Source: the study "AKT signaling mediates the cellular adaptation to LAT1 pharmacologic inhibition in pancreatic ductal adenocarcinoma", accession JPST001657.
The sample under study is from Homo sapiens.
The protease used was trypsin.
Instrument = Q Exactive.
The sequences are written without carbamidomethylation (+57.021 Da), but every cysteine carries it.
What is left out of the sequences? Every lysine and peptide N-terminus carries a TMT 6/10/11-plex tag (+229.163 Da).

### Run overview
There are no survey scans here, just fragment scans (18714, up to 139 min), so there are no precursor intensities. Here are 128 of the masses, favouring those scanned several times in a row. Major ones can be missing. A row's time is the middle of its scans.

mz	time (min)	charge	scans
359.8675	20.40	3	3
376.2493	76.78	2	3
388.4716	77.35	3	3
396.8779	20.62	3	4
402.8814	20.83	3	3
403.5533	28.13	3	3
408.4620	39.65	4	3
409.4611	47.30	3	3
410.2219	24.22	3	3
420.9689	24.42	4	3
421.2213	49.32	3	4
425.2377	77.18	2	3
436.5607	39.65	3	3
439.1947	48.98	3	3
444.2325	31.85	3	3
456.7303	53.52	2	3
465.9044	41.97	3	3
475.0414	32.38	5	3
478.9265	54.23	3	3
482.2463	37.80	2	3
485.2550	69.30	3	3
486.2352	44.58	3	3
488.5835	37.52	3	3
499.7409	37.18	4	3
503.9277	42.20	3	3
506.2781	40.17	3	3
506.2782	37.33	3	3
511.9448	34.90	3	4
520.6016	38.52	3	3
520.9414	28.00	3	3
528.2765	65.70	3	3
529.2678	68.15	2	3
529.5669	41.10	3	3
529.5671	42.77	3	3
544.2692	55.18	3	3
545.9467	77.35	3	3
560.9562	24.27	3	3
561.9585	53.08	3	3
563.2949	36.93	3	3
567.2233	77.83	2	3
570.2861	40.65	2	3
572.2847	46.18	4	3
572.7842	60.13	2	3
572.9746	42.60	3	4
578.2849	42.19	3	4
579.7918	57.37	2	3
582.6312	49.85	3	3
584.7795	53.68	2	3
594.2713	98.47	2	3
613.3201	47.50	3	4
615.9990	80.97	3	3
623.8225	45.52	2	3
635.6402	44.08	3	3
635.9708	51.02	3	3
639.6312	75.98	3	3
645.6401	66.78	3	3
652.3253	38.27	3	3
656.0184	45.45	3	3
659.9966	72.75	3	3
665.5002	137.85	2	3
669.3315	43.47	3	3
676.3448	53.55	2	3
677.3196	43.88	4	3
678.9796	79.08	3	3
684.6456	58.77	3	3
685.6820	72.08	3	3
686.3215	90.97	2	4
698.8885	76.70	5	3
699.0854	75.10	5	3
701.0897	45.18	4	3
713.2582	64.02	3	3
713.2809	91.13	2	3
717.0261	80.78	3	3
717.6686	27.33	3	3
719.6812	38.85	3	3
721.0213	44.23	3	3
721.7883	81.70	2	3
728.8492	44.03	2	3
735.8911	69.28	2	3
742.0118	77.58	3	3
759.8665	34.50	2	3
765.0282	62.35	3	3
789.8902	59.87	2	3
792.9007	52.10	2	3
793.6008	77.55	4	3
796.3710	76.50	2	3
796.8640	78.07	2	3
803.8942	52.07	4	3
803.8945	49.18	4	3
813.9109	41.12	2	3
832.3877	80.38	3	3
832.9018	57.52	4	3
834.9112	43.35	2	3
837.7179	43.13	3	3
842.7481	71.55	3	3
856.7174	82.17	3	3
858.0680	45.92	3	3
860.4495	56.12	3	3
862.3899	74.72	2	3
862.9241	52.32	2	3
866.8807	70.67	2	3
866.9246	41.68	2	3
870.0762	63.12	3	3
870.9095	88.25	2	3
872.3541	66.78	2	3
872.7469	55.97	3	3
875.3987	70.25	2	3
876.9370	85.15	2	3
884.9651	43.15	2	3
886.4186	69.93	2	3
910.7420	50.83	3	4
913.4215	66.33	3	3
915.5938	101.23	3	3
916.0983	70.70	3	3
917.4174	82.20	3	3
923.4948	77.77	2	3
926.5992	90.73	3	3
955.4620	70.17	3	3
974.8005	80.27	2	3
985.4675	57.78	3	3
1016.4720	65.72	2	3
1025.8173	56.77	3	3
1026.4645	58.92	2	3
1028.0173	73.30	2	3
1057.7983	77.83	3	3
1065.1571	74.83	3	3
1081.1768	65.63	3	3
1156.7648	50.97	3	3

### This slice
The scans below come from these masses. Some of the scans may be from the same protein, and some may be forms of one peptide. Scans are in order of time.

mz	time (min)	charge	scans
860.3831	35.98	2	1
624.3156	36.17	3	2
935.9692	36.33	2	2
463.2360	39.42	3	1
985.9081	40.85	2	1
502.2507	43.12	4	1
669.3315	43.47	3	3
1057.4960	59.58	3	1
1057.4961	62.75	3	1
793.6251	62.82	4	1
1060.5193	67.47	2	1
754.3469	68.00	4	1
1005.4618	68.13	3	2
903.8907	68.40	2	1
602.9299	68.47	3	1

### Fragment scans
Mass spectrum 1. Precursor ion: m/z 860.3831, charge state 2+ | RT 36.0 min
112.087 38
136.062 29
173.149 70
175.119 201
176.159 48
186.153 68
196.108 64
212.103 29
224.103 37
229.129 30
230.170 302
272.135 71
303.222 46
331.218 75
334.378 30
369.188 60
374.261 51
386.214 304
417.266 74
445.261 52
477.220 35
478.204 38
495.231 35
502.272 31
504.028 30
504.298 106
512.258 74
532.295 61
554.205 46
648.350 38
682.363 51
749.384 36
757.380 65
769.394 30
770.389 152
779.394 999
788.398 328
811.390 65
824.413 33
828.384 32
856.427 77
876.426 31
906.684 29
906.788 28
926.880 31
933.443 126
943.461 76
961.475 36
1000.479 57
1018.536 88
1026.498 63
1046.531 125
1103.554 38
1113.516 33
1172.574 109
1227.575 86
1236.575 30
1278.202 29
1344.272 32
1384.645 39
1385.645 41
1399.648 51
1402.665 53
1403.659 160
Sequence: TNSM[+15.9949]SSSGLGS[+79.9663]PNR (confidence 0.99)
Peak annotations: 386.214 -> y3+; 230.170 -> cleaved tag; 175.119 -> y1+; 933.443 -> b8-CH4SO+; 1046.531 -> b9-CH4SO+; 504.298 -> a3+; 856.427 -> y9-H3PO4+; 943.461 -> y10-H3PO4+; 331.218 -> b1+; 417.266 -> a2+; 512.258 -> y5-H3PO4+; 272.135 -> y2-NH3+; 811.390 -> parent-H3PO4++; 532.295 -> b3+; 369.188 -> y3-NH3+; 445.261 -> b2+; 682.363 -> y7-H3PO4+; 303.222 -> a1+; 1103.554 -> b10-CH4SO+; 112.087 -> immonium R-NH3; 828.384 -> parent-CH4SO++; 876.426 -> b7-CH4SO+; 769.394 -> y8-H3PO4+; 1236.575 -> b11-H3PO4+

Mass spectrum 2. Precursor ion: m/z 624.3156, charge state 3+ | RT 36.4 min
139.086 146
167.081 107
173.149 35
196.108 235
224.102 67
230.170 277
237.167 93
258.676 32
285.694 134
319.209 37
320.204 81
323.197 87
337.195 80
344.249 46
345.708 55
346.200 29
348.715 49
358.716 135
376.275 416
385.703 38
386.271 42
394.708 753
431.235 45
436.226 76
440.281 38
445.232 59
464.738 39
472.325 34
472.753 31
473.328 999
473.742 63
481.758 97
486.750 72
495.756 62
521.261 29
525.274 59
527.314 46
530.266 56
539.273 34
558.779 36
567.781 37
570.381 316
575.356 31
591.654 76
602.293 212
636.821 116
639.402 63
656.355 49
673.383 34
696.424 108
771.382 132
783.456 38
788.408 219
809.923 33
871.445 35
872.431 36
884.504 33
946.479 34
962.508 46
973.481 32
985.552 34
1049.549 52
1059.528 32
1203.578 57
Sequence: RASEDTTSGS[+79.9663]PPK (confidence 0.99)
Peak annotations: 473.328 -> y2+; 394.708 -> b5++; 376.275 -> y1+; 570.381 -> y3+; 230.170 -> cleaved tag; 788.408 -> b5+; 602.293 -> b10-H3PO4++; 285.694 -> y3++; 771.382 -> b5-NH3+; 696.424 -> y5-H3PO4+; 237.167 -> y2++; 320.204 -> y4-H3PO4++; 337.195 -> b4++; 436.226 -> b6-H2O++; 591.654 -> parent-H3PO4+++; 486.750 -> b7-H2O++; 639.402 -> y4-H3PO4+; 495.756 -> b7++; 445.232 -> b6++; 1203.578 -> b10-H3PO4+; 530.266 -> b8-H2O++; 348.715 -> y5-H3PO4++; 656.355 -> b4-NH3+; 527.314 -> b3-NH3+; 386.271 -> b1+; 385.703 -> b5-H2O++; 783.456 -> y6-H3PO4+; 440.281 -> b2-NH3+; 567.781 -> b9++; 558.779 -> b9-H2O++; 872.431 -> b6-NH3+; 871.445 -> b6-H2O+; 539.273 -> b8++; 673.383 -> b4+; 985.552 -> y8-H3PO4+; 884.504 -> y7-H3PO4+; 1059.528 -> b8-H2O+; 973.481 -> b7-NH3+

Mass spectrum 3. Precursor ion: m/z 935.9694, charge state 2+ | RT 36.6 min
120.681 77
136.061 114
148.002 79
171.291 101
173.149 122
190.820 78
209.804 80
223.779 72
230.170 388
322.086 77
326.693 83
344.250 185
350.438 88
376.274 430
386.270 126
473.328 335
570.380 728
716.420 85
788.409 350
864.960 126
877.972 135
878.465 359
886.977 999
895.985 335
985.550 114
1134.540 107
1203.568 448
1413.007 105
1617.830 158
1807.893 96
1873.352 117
Same neutral mass as scan 2, at another charge and at about the same time. Recurring here: scan 2's b1+, b5+, y1+, y2+ and y3+.
Sequence: RASEDTTSGS[+79.9663]PPK (confidence 0.85)
Peak annotations: 886.977 -> parent-H3PO4++; 570.380 -> y3+; 1203.568 -> b10-H3PO4+; 376.274 -> y1+; 230.170 -> cleaved tag; 788.409 -> b5+; 473.328 -> y2+; 386.270 -> b1+; 985.550 -> y8-H3PO4+

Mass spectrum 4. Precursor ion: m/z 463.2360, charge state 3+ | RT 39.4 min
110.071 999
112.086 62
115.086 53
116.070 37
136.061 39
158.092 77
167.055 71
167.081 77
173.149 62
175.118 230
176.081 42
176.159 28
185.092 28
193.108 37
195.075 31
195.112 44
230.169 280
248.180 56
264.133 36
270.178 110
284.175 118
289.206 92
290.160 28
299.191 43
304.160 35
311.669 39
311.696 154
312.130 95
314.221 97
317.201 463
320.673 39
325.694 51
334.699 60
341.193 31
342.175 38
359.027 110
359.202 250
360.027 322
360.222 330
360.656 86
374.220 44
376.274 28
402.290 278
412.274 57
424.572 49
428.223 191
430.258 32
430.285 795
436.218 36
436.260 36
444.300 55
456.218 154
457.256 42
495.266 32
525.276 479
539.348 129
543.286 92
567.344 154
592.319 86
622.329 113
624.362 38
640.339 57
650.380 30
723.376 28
Sequence: SLHT[+79.9663]PPSPSR (confidence 0.65); SLHTPPS[+79.9663]PSR (confidence 0.30)
Positional isomers that this scan does not fully resolve.
Peak annotations, assuming the first: 110.071 -> immonium H; 430.285 -> b2+; 525.276 -> y5-H2O+; 317.201 -> b1+; 230.169 -> cleaved tag; 402.290 -> a2+; 359.202 -> y3+; 175.118 -> y1+; 428.223 -> y4-H2O+; 567.344 -> b3+; 539.348 -> a3+; 284.175 -> b3++; 622.329 -> y6-H2O+; 543.286 -> y5+; 289.206 -> a1+; 167.081 -> int(PS-H2O); 158.092 -> y1-NH3+; 112.086 -> immonium R-NH3; 412.274 -> b2-H2O+; 640.339 -> y6+; 325.694 -> b4-H3PO4++; 195.112 -> int(PP); 374.220 -> b5-H3PO4++; 311.669 -> y6-H2O++; 320.673 -> y6++; 342.175 -> y3-NH3+; 341.193 -> y3-H2O+; 650.380 -> b4-H3PO4+; 723.376 -> y7-H3PO4+; 185.092 -> int(PS)

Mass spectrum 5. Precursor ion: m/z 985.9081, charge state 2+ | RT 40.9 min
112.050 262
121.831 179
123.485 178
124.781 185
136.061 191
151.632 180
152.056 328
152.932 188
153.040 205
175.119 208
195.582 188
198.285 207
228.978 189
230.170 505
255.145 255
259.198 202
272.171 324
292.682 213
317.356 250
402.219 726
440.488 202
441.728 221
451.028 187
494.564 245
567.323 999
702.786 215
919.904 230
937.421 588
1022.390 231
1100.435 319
Sequence: GDQCCYSHS[+79.9663]PPTPR (confidence 0.85)
Peak annotations: 567.323 -> y5+; 402.219 -> b2+; 230.170 -> cleaved tag; 272.171 -> y2+; 1100.435 -> b7+; 255.145 -> y2-NH3+; 175.119 -> y1+; 259.198 -> a1+

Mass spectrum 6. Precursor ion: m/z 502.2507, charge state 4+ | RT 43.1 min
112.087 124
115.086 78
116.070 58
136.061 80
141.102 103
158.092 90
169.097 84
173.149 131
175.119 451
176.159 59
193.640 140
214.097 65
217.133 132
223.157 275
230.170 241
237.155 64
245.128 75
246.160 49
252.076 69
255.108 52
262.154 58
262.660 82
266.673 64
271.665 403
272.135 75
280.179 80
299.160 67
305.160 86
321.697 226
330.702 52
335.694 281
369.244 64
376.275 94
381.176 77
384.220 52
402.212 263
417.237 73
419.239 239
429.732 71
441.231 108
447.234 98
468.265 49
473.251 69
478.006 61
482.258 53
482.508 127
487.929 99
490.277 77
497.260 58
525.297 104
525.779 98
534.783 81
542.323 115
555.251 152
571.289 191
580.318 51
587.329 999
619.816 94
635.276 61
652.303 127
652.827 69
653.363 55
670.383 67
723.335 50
Sequence: RSS[+79.9663]QPPADRDPAPFR (confidence 0.90); RS[+79.9663]SQPPADRDPAPFR (confidence 0.05)
Positional isomers that this scan does not fully resolve.
Peak annotations, assuming the first: 587.329 -> y5+; 175.119 -> y1+; 271.665 -> b3-H3PO4++; 335.694 -> b4-H3PO4++; 402.212 -> y3-NH3+; 230.170 -> cleaved tag; 419.239 -> y3+; 571.289 -> y10++; 555.251 -> int(PADRD); 193.640 -> b1++; 217.133 -> int(PF-CO); 652.303 -> int(PPADRD); 112.087 -> immonium R-NH3; 542.323 -> b3-H3PO4+; 141.102 -> int(PA-CO); 525.779 -> b8-H3PO4++; 619.816 -> y11++; 158.092 -> y1-NH3+; 305.160 -> y2-NH3+; 169.097 -> int(PA); 381.176 -> int(PPAD); 490.277 -> y4+; 245.128 -> int(PF); 272.135 -> int(DR); 429.732 -> y7++; 473.251 -> y4-NH3+; 670.383 -> b4-H3PO4+; 237.155 -> b2++; 384.220 -> b5-H3PO4++; 468.265 -> b7-H3PO4++

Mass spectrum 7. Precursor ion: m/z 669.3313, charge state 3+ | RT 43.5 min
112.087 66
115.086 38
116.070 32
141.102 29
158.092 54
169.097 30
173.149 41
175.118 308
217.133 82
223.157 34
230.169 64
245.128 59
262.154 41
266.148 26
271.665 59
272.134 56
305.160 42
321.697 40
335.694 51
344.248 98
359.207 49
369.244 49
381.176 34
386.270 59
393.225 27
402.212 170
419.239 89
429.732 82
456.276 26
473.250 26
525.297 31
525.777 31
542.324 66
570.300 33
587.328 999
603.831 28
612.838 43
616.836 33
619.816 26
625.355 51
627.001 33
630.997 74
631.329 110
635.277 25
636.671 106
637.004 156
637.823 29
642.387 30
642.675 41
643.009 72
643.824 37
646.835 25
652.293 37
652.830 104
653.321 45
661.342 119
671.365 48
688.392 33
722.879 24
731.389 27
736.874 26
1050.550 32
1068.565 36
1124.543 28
The same neutral mass as scan 6, at another charge and at about the same time. The peaks in common include that scan's y1+, y3+, y5+, y7++ and y11++.
Sequence: RSS[+79.9663]QPPADRDPAPFR (confidence 0.85); RS[+79.9663]SQPPADRDPAPFR (confidence 0.15)
Positional isomers that this scan does not fully resolve.
Peak annotations, assuming the first: 587.328 -> y5+; 175.118 -> y1+; 402.212 -> y3-NH3+; 637.004 -> parent-H3PO4+++ 13C; 661.342 -> b10-H3PO4++; 636.671 -> parent-H3PO4+++; 419.239 -> y3+; 217.133 -> int(PF-CO); 429.732 -> y7++; 112.087 -> immonium R-NH3; 542.324 -> b3-H3PO4+; 230.169 -> cleaved tag; 386.270 -> b1+; 245.128 -> int(PF); 271.665 -> b3-H3PO4++; 272.134 -> int(DR); 158.092 -> y1-NH3+; 335.694 -> b4-H3PO4++; 305.160 -> y2-NH3+; 381.176 -> int(PPAD); 570.300 -> y5-NH3+; 1050.550 -> b8-H3PO4+; 525.777 -> b8-H3PO4++; 169.097 -> int(PA); 141.102 -> int(PA-CO); 1124.543 -> y10-NH3+; 603.831 -> b9-H3PO4++; 619.816 -> y11++; 266.148 -> int(PPA); 473.250 -> y4-NH3+; 456.276 -> b2-NH3+

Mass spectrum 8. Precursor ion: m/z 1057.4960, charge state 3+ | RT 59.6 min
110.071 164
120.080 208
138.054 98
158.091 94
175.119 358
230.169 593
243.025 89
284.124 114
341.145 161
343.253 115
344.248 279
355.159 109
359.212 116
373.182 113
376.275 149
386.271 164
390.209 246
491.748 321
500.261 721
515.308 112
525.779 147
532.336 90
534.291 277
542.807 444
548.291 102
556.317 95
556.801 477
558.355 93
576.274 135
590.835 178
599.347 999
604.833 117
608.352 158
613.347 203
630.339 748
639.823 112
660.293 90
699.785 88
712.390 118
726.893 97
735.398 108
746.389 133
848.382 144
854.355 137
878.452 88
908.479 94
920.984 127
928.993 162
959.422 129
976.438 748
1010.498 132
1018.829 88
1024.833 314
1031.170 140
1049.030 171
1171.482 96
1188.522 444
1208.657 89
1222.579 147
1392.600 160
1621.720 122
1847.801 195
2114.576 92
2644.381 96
Sequence: REDSRGS[+79.9663]LIPEGATGFPDQGNTGENTR (confidence 0.70); REDS[+79.9663]RGSLIPEGATGFPDQGNTGENTR (confidence 0.30)
Positional isomers that this scan does not fully resolve.
Peak annotations, assuming the first: 976.438 -> y9+; 630.339 -> b3+; 500.261 -> b7-H3PO4++; 230.169 -> cleaved tag; 556.801 -> b8-H3PO4++; 1188.522 -> y11+; 175.119 -> y1+; 1024.833 -> parent-H3PO4+++; 390.209 -> y3+; 120.080 -> immonium F; 613.347 -> b9-H3PO4++; 1847.801 -> y18+; 1049.030 -> b18-H3PO4++; 386.271 -> b1+; 341.145 -> int(PDQ); 1392.600 -> y13+; 848.382 -> y8+; 576.274 -> y5+; 959.422 -> y9-NH3+; 1621.720 -> y16+; 284.124 -> int(PEG); 373.182 -> y3-NH3+; 515.308 -> b2+; 355.159 -> int(PEGA); 1171.482 -> y11-NH3+; 158.091 -> y1-NH3+; 660.293 -> y6-NH3+

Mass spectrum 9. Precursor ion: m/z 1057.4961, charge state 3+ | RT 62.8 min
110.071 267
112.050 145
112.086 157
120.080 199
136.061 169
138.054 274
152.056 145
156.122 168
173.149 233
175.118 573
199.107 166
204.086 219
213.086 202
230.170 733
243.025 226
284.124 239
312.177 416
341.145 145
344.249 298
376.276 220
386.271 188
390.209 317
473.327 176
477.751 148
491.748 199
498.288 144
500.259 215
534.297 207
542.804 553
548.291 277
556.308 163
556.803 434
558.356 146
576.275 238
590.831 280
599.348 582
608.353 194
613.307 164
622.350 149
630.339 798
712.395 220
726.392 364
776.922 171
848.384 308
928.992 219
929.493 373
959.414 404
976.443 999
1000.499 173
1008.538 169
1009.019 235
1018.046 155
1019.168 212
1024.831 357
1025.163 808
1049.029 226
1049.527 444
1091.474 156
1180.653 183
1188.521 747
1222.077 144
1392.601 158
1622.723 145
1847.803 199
Sequence: REDSRGS[+79.9663]LIPEGATGFPDQGNTGENTR (confidence 0.65); REDS[+79.9663]RGSLIPEGATGFPDQGNTGENTR (confidence 0.30)
Positional isomers that this scan does not fully resolve.
Peak annotations, assuming the first: 976.443 -> y9+; 1025.163 -> parent-H3PO4+++ 13C; 630.339 -> b3+; 1188.521 -> y11+; 230.170 -> cleaved tag; 175.118 -> y1+; 1049.527 -> b18-H3PO4++ 13C; 556.803 -> b8-H3PO4++; 959.414 -> y9-NH3+; 726.392 -> b11-H3PO4++; 1024.831 -> parent-H3PO4+++; 390.209 -> y3+; 848.384 -> y8+; 284.124 -> int(PEG); 576.275 -> y5+; 1049.029 -> b18-H3PO4++; 500.259 -> b7-H3PO4++; 120.080 -> immonium F; 1847.803 -> y18+; 386.271 -> b1+; 613.307 -> b3-NH3+; 1392.601 -> y13+; 112.086 -> immonium R-NH3; 1091.474 -> y10+; 341.145 -> int(PDQ); 498.288 -> b2-NH3+; 1222.077 -> y24-H3PO4++

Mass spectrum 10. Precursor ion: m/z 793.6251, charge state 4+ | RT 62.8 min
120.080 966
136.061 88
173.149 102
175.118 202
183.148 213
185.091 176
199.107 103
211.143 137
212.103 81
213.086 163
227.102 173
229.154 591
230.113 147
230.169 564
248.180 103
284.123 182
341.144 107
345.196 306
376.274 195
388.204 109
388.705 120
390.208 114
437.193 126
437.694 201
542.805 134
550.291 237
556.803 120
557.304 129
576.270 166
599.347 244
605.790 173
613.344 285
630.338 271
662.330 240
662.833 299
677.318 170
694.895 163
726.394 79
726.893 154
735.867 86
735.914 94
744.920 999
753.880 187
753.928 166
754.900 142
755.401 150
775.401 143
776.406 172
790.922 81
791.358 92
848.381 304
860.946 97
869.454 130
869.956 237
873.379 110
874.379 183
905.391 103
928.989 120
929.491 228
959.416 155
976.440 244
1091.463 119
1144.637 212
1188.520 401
Sequence: REDS[+79.9663]RGSLIPEGATGFPDQGNTGENTR as its M+1 isotope (confidence 0.55); REDSRGS[+79.9663]LIPEGATGFPDQGNTGENTR as its M+1 isotope (confidence 0.45)
Positional isomers that this scan does not fully resolve.
Peak annotations, assuming the first: 120.080 -> immonium F; 230.169 -> cleaved tag; 1188.520 -> y11+; 848.381 -> y8+; 662.833 -> b9++ 13C; 613.344 -> b9-H3PO4++; 630.338 -> b3+; 976.440 -> y9+; 662.330 -> b9++; 869.956 -> b15-H3PO4++ 13C; 175.118 -> y1+; 284.123 -> int(PEG); 605.790 -> b8++; 677.318 -> y6+; 576.270 -> y5+; 959.416 -> y9-NH3+; 726.893 -> b11-H3PO4++ 13C; 755.401 -> b12-H3PO4++ 13C; 230.113 -> int(GAT); 754.900 -> b12-H3PO4++; 869.454 -> b15-H3PO4++; 557.304 -> b8-H3PO4++ 13C; 556.803 -> b8-H3PO4++; 1091.463 -> y10+; 390.208 -> y3+; 341.144 -> int(PDQ); 791.358 -> y7+; 212.103 -> int(GAT-H2O); 726.394 -> b11-H3PO4++

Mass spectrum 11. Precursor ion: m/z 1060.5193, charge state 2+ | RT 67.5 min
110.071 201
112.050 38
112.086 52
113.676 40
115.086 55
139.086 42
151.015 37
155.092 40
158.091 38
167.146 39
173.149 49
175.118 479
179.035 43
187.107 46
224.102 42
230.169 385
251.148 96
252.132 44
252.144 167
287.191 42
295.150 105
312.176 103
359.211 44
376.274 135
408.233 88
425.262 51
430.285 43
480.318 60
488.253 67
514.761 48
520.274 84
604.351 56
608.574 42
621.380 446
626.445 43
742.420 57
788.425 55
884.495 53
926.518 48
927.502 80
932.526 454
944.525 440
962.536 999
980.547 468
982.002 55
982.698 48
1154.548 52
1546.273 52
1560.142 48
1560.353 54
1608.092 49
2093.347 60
Sequence: none found

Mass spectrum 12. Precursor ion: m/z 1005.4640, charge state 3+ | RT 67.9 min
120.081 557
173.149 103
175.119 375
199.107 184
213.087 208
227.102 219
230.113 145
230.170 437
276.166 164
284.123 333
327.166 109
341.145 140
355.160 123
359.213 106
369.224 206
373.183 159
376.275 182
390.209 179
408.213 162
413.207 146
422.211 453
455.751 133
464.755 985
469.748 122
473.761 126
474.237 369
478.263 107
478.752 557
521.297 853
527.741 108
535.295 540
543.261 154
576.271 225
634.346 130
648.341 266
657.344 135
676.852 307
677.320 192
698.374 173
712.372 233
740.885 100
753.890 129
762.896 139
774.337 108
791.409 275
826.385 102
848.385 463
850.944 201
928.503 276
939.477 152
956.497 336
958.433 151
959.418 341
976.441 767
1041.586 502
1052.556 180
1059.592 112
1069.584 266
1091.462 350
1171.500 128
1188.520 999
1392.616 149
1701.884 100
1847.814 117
Sequence: EDSRGS[+79.9663]LIPEGATGFPDQGNTGENTR (confidence 0.60); EDS[+79.9663]RGSLIPEGATGFPDQGNTGENTR (confidence 0.40)
Positional isomers that this scan does not fully resolve.
Peak annotations, assuming the first: 1188.520 -> y11+; 976.441 -> y9+; 120.081 -> immonium F; 478.752 -> b7-H3PO4++; 535.295 -> b8-H3PO4++; 848.385 -> y8+; 422.211 -> b6-H3PO4++; 230.170 -> cleaved tag; 175.119 -> y1+; 474.237 -> b2+; 1091.462 -> y10+; 959.418 -> y9-NH3+; 956.497 -> b7-H3PO4+; 284.123 -> int(PEG); 676.852 -> b11-H3PO4++; 791.409 -> b14-H3PO4++; 1069.584 -> b8-H3PO4+; 648.341 -> b10-H3PO4++; 712.372 -> b12-H3PO4++; 576.271 -> y5+; 227.102 -> int(PE); 213.087 -> int(PD); 677.320 -> y6+; 199.107 -> int(PE-CO); 390.209 -> y3+; 276.166 -> y2+; 373.183 -> y3-NH3+; 543.261 -> b3-H2O+; 958.433 -> y9-H2O+; 1392.616 -> y13+; 230.113 -> int(GAT); 341.145 -> int(PDQ); 762.896 -> b13-H3PO4++; 1171.500 -> y11-NH3+; 355.160 -> int(PEGA); 1847.814 -> y18+; 527.741 -> b7++; 774.337 -> y7-NH3+; 359.213 -> b1+

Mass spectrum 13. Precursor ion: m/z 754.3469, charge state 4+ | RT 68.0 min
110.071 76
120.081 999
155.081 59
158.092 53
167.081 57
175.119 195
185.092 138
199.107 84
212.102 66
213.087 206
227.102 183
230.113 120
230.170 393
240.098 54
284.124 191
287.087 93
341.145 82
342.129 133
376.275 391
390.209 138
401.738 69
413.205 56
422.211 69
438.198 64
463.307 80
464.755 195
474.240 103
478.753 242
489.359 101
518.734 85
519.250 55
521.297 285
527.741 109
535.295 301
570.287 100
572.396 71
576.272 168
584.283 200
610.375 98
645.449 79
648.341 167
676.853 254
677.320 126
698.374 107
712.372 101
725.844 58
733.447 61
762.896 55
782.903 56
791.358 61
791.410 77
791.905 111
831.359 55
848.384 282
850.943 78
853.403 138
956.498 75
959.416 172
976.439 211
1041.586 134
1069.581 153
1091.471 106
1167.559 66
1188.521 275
Sequence: EDS[+79.9663]RGSLIPEGATGFPDQGNTGENTR (confidence 0.55); EDSRGS[+79.9663]LIPEGATGFPDQGNTGENTR (confidence 0.40)
Positional isomers that this scan does not fully resolve.
Peak annotations, assuming the first: 120.081 -> immonium F; 230.170 -> cleaved tag; 535.295 -> b8-H3PO4++; 848.384 -> y8+; 1188.521 -> y11+; 676.853 -> b11-H3PO4++; 478.753 -> b7-H3PO4++; 976.439 -> y9+; 213.087 -> int(PD); 584.283 -> b8++; 175.119 -> y1+; 284.124 -> int(PEG); 227.102 -> int(PE); 959.416 -> y9-NH3+; 576.272 -> y5+; 648.341 -> b10-H3PO4++; 1069.581 -> b8-H3PO4+; 185.092 -> int(PD-CO); 390.209 -> y3+; 677.320 -> y6+; 230.113 -> int(GAT); 791.905 -> b14-H3PO4++ 13C; 527.741 -> b7++; 1091.471 -> y10+; 474.240 -> b2+; 712.372 -> b12-H3PO4++; 518.734 -> b7-H2O++; 199.107 -> int(PE-CO); 341.145 -> int(PDQ); 791.410 -> b14-H3PO4++; 956.498 -> b7-H3PO4+; 422.211 -> b6-H3PO4++; 212.102 -> int(GAT-H2O); 1167.559 -> b8+; 791.358 -> y7+; 725.844 -> b11++; 762.896 -> b13-H3PO4++; 519.250 -> y4+; 831.359 -> y8-NH3+; 158.092 -> y1-NH3+

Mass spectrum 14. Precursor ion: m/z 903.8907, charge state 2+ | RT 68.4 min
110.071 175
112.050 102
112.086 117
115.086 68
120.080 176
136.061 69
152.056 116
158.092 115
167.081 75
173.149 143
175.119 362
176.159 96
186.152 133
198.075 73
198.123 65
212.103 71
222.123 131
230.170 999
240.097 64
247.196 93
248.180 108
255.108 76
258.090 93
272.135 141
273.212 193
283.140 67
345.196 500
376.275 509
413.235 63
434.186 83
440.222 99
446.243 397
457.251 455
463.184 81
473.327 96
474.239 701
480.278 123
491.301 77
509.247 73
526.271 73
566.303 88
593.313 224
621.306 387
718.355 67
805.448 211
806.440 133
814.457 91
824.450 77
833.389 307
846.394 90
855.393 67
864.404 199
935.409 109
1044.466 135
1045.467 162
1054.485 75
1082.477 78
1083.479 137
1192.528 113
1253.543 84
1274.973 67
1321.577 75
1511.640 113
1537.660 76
Sequence: DEFPCGFTS[+79.9663]PANR (confidence 0.98)
Peak annotations: 230.170 -> cleaved tag; 474.239 -> b2+; 345.196 -> b1+; 457.251 -> y4+; 446.243 -> a2+; 621.306 -> b3+; 175.119 -> y1+; 593.313 -> a3+; 120.080 -> immonium F; 272.135 -> y2-NH3+; 112.086 -> immonium R-NH3; 158.092 -> y1-NH3+; 935.409 -> b6+; 440.222 -> y4-NH3+; 1082.477 -> b7+; 1054.485 -> a7+; 526.271 -> y5-H3PO4+; 283.140 -> int(PAN); 718.355 -> b4+

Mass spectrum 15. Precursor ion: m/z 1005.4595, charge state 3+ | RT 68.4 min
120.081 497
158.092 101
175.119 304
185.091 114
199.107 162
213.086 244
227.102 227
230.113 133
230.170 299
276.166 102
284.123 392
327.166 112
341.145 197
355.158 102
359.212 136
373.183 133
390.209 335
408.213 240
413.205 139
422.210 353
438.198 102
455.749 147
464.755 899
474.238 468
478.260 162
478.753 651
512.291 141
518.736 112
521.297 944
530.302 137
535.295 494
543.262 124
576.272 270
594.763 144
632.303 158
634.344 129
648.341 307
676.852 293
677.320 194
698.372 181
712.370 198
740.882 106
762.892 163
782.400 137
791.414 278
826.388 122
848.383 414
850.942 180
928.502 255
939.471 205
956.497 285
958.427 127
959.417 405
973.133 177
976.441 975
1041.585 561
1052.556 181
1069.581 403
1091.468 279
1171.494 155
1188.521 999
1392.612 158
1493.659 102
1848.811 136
Sequence: EDSRGS[+79.9663]LIPEGATGFPDQGNTGENTR (confidence 0.65); EDS[+79.9663]RGSLIPEGATGFPDQGNTGENTR (confidence 0.30)
Positional isomers that this scan does not fully resolve.
Peak annotations, assuming the first: 1188.521 -> y11+; 976.441 -> y9+; 478.753 -> b7-H3PO4++; 120.081 -> immonium F; 535.295 -> b8-H3PO4++; 474.238 -> b2+; 848.383 -> y8+; 959.417 -> y9-NH3+; 1069.581 -> b8-H3PO4+; 284.123 -> int(PEG); 422.210 -> b6-H3PO4++; 390.209 -> y3+; 648.341 -> b10-H3PO4++; 175.119 -> y1+; 230.170 -> cleaved tag; 676.852 -> b11-H3PO4++; 956.497 -> b7-H3PO4+; 1091.468 -> y10+; 576.272 -> y5+; 213.086 -> int(PD); 227.102 -> int(PE); 712.370 -> b12-H3PO4++; 341.145 -> int(PDQ); 677.320 -> y6+; 762.892 -> b13-H3PO4++; 199.107 -> int(PE-CO); 1392.612 -> y13+; 1171.494 -> y11-NH3+; 594.763 -> y11++; 359.212 -> b1+; 373.183 -> y3-NH3+; 230.113 -> int(GAT); 958.427 -> y9-H2O+; 543.262 -> b3-H2O+; 185.091 -> int(PD-CO); 518.736 -> b7-H2O++; 355.158 -> int(PEGA); 276.166 -> y2+; 1493.659 -> y14+; 158.092 -> y1-NH3+

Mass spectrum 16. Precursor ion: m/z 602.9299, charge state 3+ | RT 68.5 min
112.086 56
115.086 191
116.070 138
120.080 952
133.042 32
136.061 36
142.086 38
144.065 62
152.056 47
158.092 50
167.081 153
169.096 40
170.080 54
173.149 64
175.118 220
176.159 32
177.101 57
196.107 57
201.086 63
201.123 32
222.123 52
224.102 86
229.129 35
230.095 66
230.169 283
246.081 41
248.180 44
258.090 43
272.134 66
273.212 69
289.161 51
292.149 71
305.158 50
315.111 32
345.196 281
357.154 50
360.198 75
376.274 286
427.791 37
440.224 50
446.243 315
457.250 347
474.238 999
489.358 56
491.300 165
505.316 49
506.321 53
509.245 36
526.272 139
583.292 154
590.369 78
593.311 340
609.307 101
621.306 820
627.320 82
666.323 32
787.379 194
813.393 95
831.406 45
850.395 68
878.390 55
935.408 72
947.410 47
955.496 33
Same neutral mass as scan 14, at another charge and at about the same time. Recurring here: scan 14's b1+, b2+, b3+, b6+, y1+ and y4+.
Sequence: DEFPCGFTS[+79.9663]PANR (confidence 0.95)
Peak annotations: 474.238 -> b2+; 120.080 -> immonium F; 621.306 -> b3+; 457.250 -> y4+; 593.311 -> a3+; 446.243 -> a2+; 230.169 -> cleaved tag; 345.196 -> b1+; 175.118 -> y1+; 526.272 -> y5-H3PO4+; 627.320 -> y6-H3PO4+; 360.198 -> y3+; 935.408 -> b6+; 850.395 -> a5+; 230.095 -> int(PC-CO); 272.134 -> y2-NH3+; 112.086 -> immonium R-NH3; 878.390 -> b5+; 289.161 -> y2+; 440.224 -> y4-NH3+; 158.092 -> y1-NH3+; 831.406 -> y8-H3PO4+; 258.090 -> int(PC); 169.096 -> int(PA); 229.129 -> y4++; 133.042 -> immonium C(cam); 315.111 -> int(PCG)

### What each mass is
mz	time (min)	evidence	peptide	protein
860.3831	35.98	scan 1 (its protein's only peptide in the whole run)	TNSM[+15.9949]SSSGLGS[+79.9663]PNR	CNOT2 (rests on one peptide)
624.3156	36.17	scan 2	RASEDTTSGS[+79.9663]PPK	API5
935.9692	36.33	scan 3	RASEDTTSGS[+79.9663]PPK	API5
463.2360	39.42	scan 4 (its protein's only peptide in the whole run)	SLHT[+79.9663]PPSPSR (site uncertain)	CNOT2 (rests on one peptide)
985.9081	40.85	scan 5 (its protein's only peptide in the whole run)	GDQCCYSHS[+79.9663]PPTPR	TRMT1 (rests on one peptide)
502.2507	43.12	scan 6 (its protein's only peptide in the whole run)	RSS[+79.9663]QPPADRDPAPFR (site uncertain)	CPSF1 (rests on one peptide)
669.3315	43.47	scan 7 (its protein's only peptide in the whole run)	RSS[+79.9663]QPPADRDPAPFR (site uncertain)	CPSF1 (rests on one peptide)
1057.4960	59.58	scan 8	REDSRGS[+79.9663]LIPEGATGFPDQGNTGENTR (site uncertain)	DOCK11
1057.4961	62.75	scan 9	REDSRGS[+79.9663]LIPEGATGFPDQGNTGENTR (site uncertain)	DOCK11
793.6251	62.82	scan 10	REDS[+79.9663]RGSLIPEGATGFPDQGNTGENTR as its M+1 isotope (site uncertain)	DOCK11
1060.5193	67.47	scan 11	unknown	-
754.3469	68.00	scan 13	EDS[+79.9663]RGSLIPEGATGFPDQGNTGENTR (site uncertain)	DOCK11
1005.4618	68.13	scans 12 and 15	EDSRGS[+79.9663]LIPEGATGFPDQGNTGENTR (site uncertain)	DOCK11
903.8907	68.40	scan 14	DEFPCGFTS[+79.9663]PANR	DOCK11
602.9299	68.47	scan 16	DEFPCGFTS[+79.9663]PANR	DOCK11

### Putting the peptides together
- Scans 1 and 4: 2 peptides of CCR4-NOT transcription complex subunit 2 (CNOT2, Q9NZN8). These scans cover residues 120-129 and 155-168 of its 540 residues.
- Scans 8, 9, 10, 12, 13, 14, 15 and 16: 3 peptides of Dedicator of cytokinesis protein 11 (DOCK11, Q5JSL3). These scans cover residues 1200-1212 and 1234-1260 of its 2073 residues.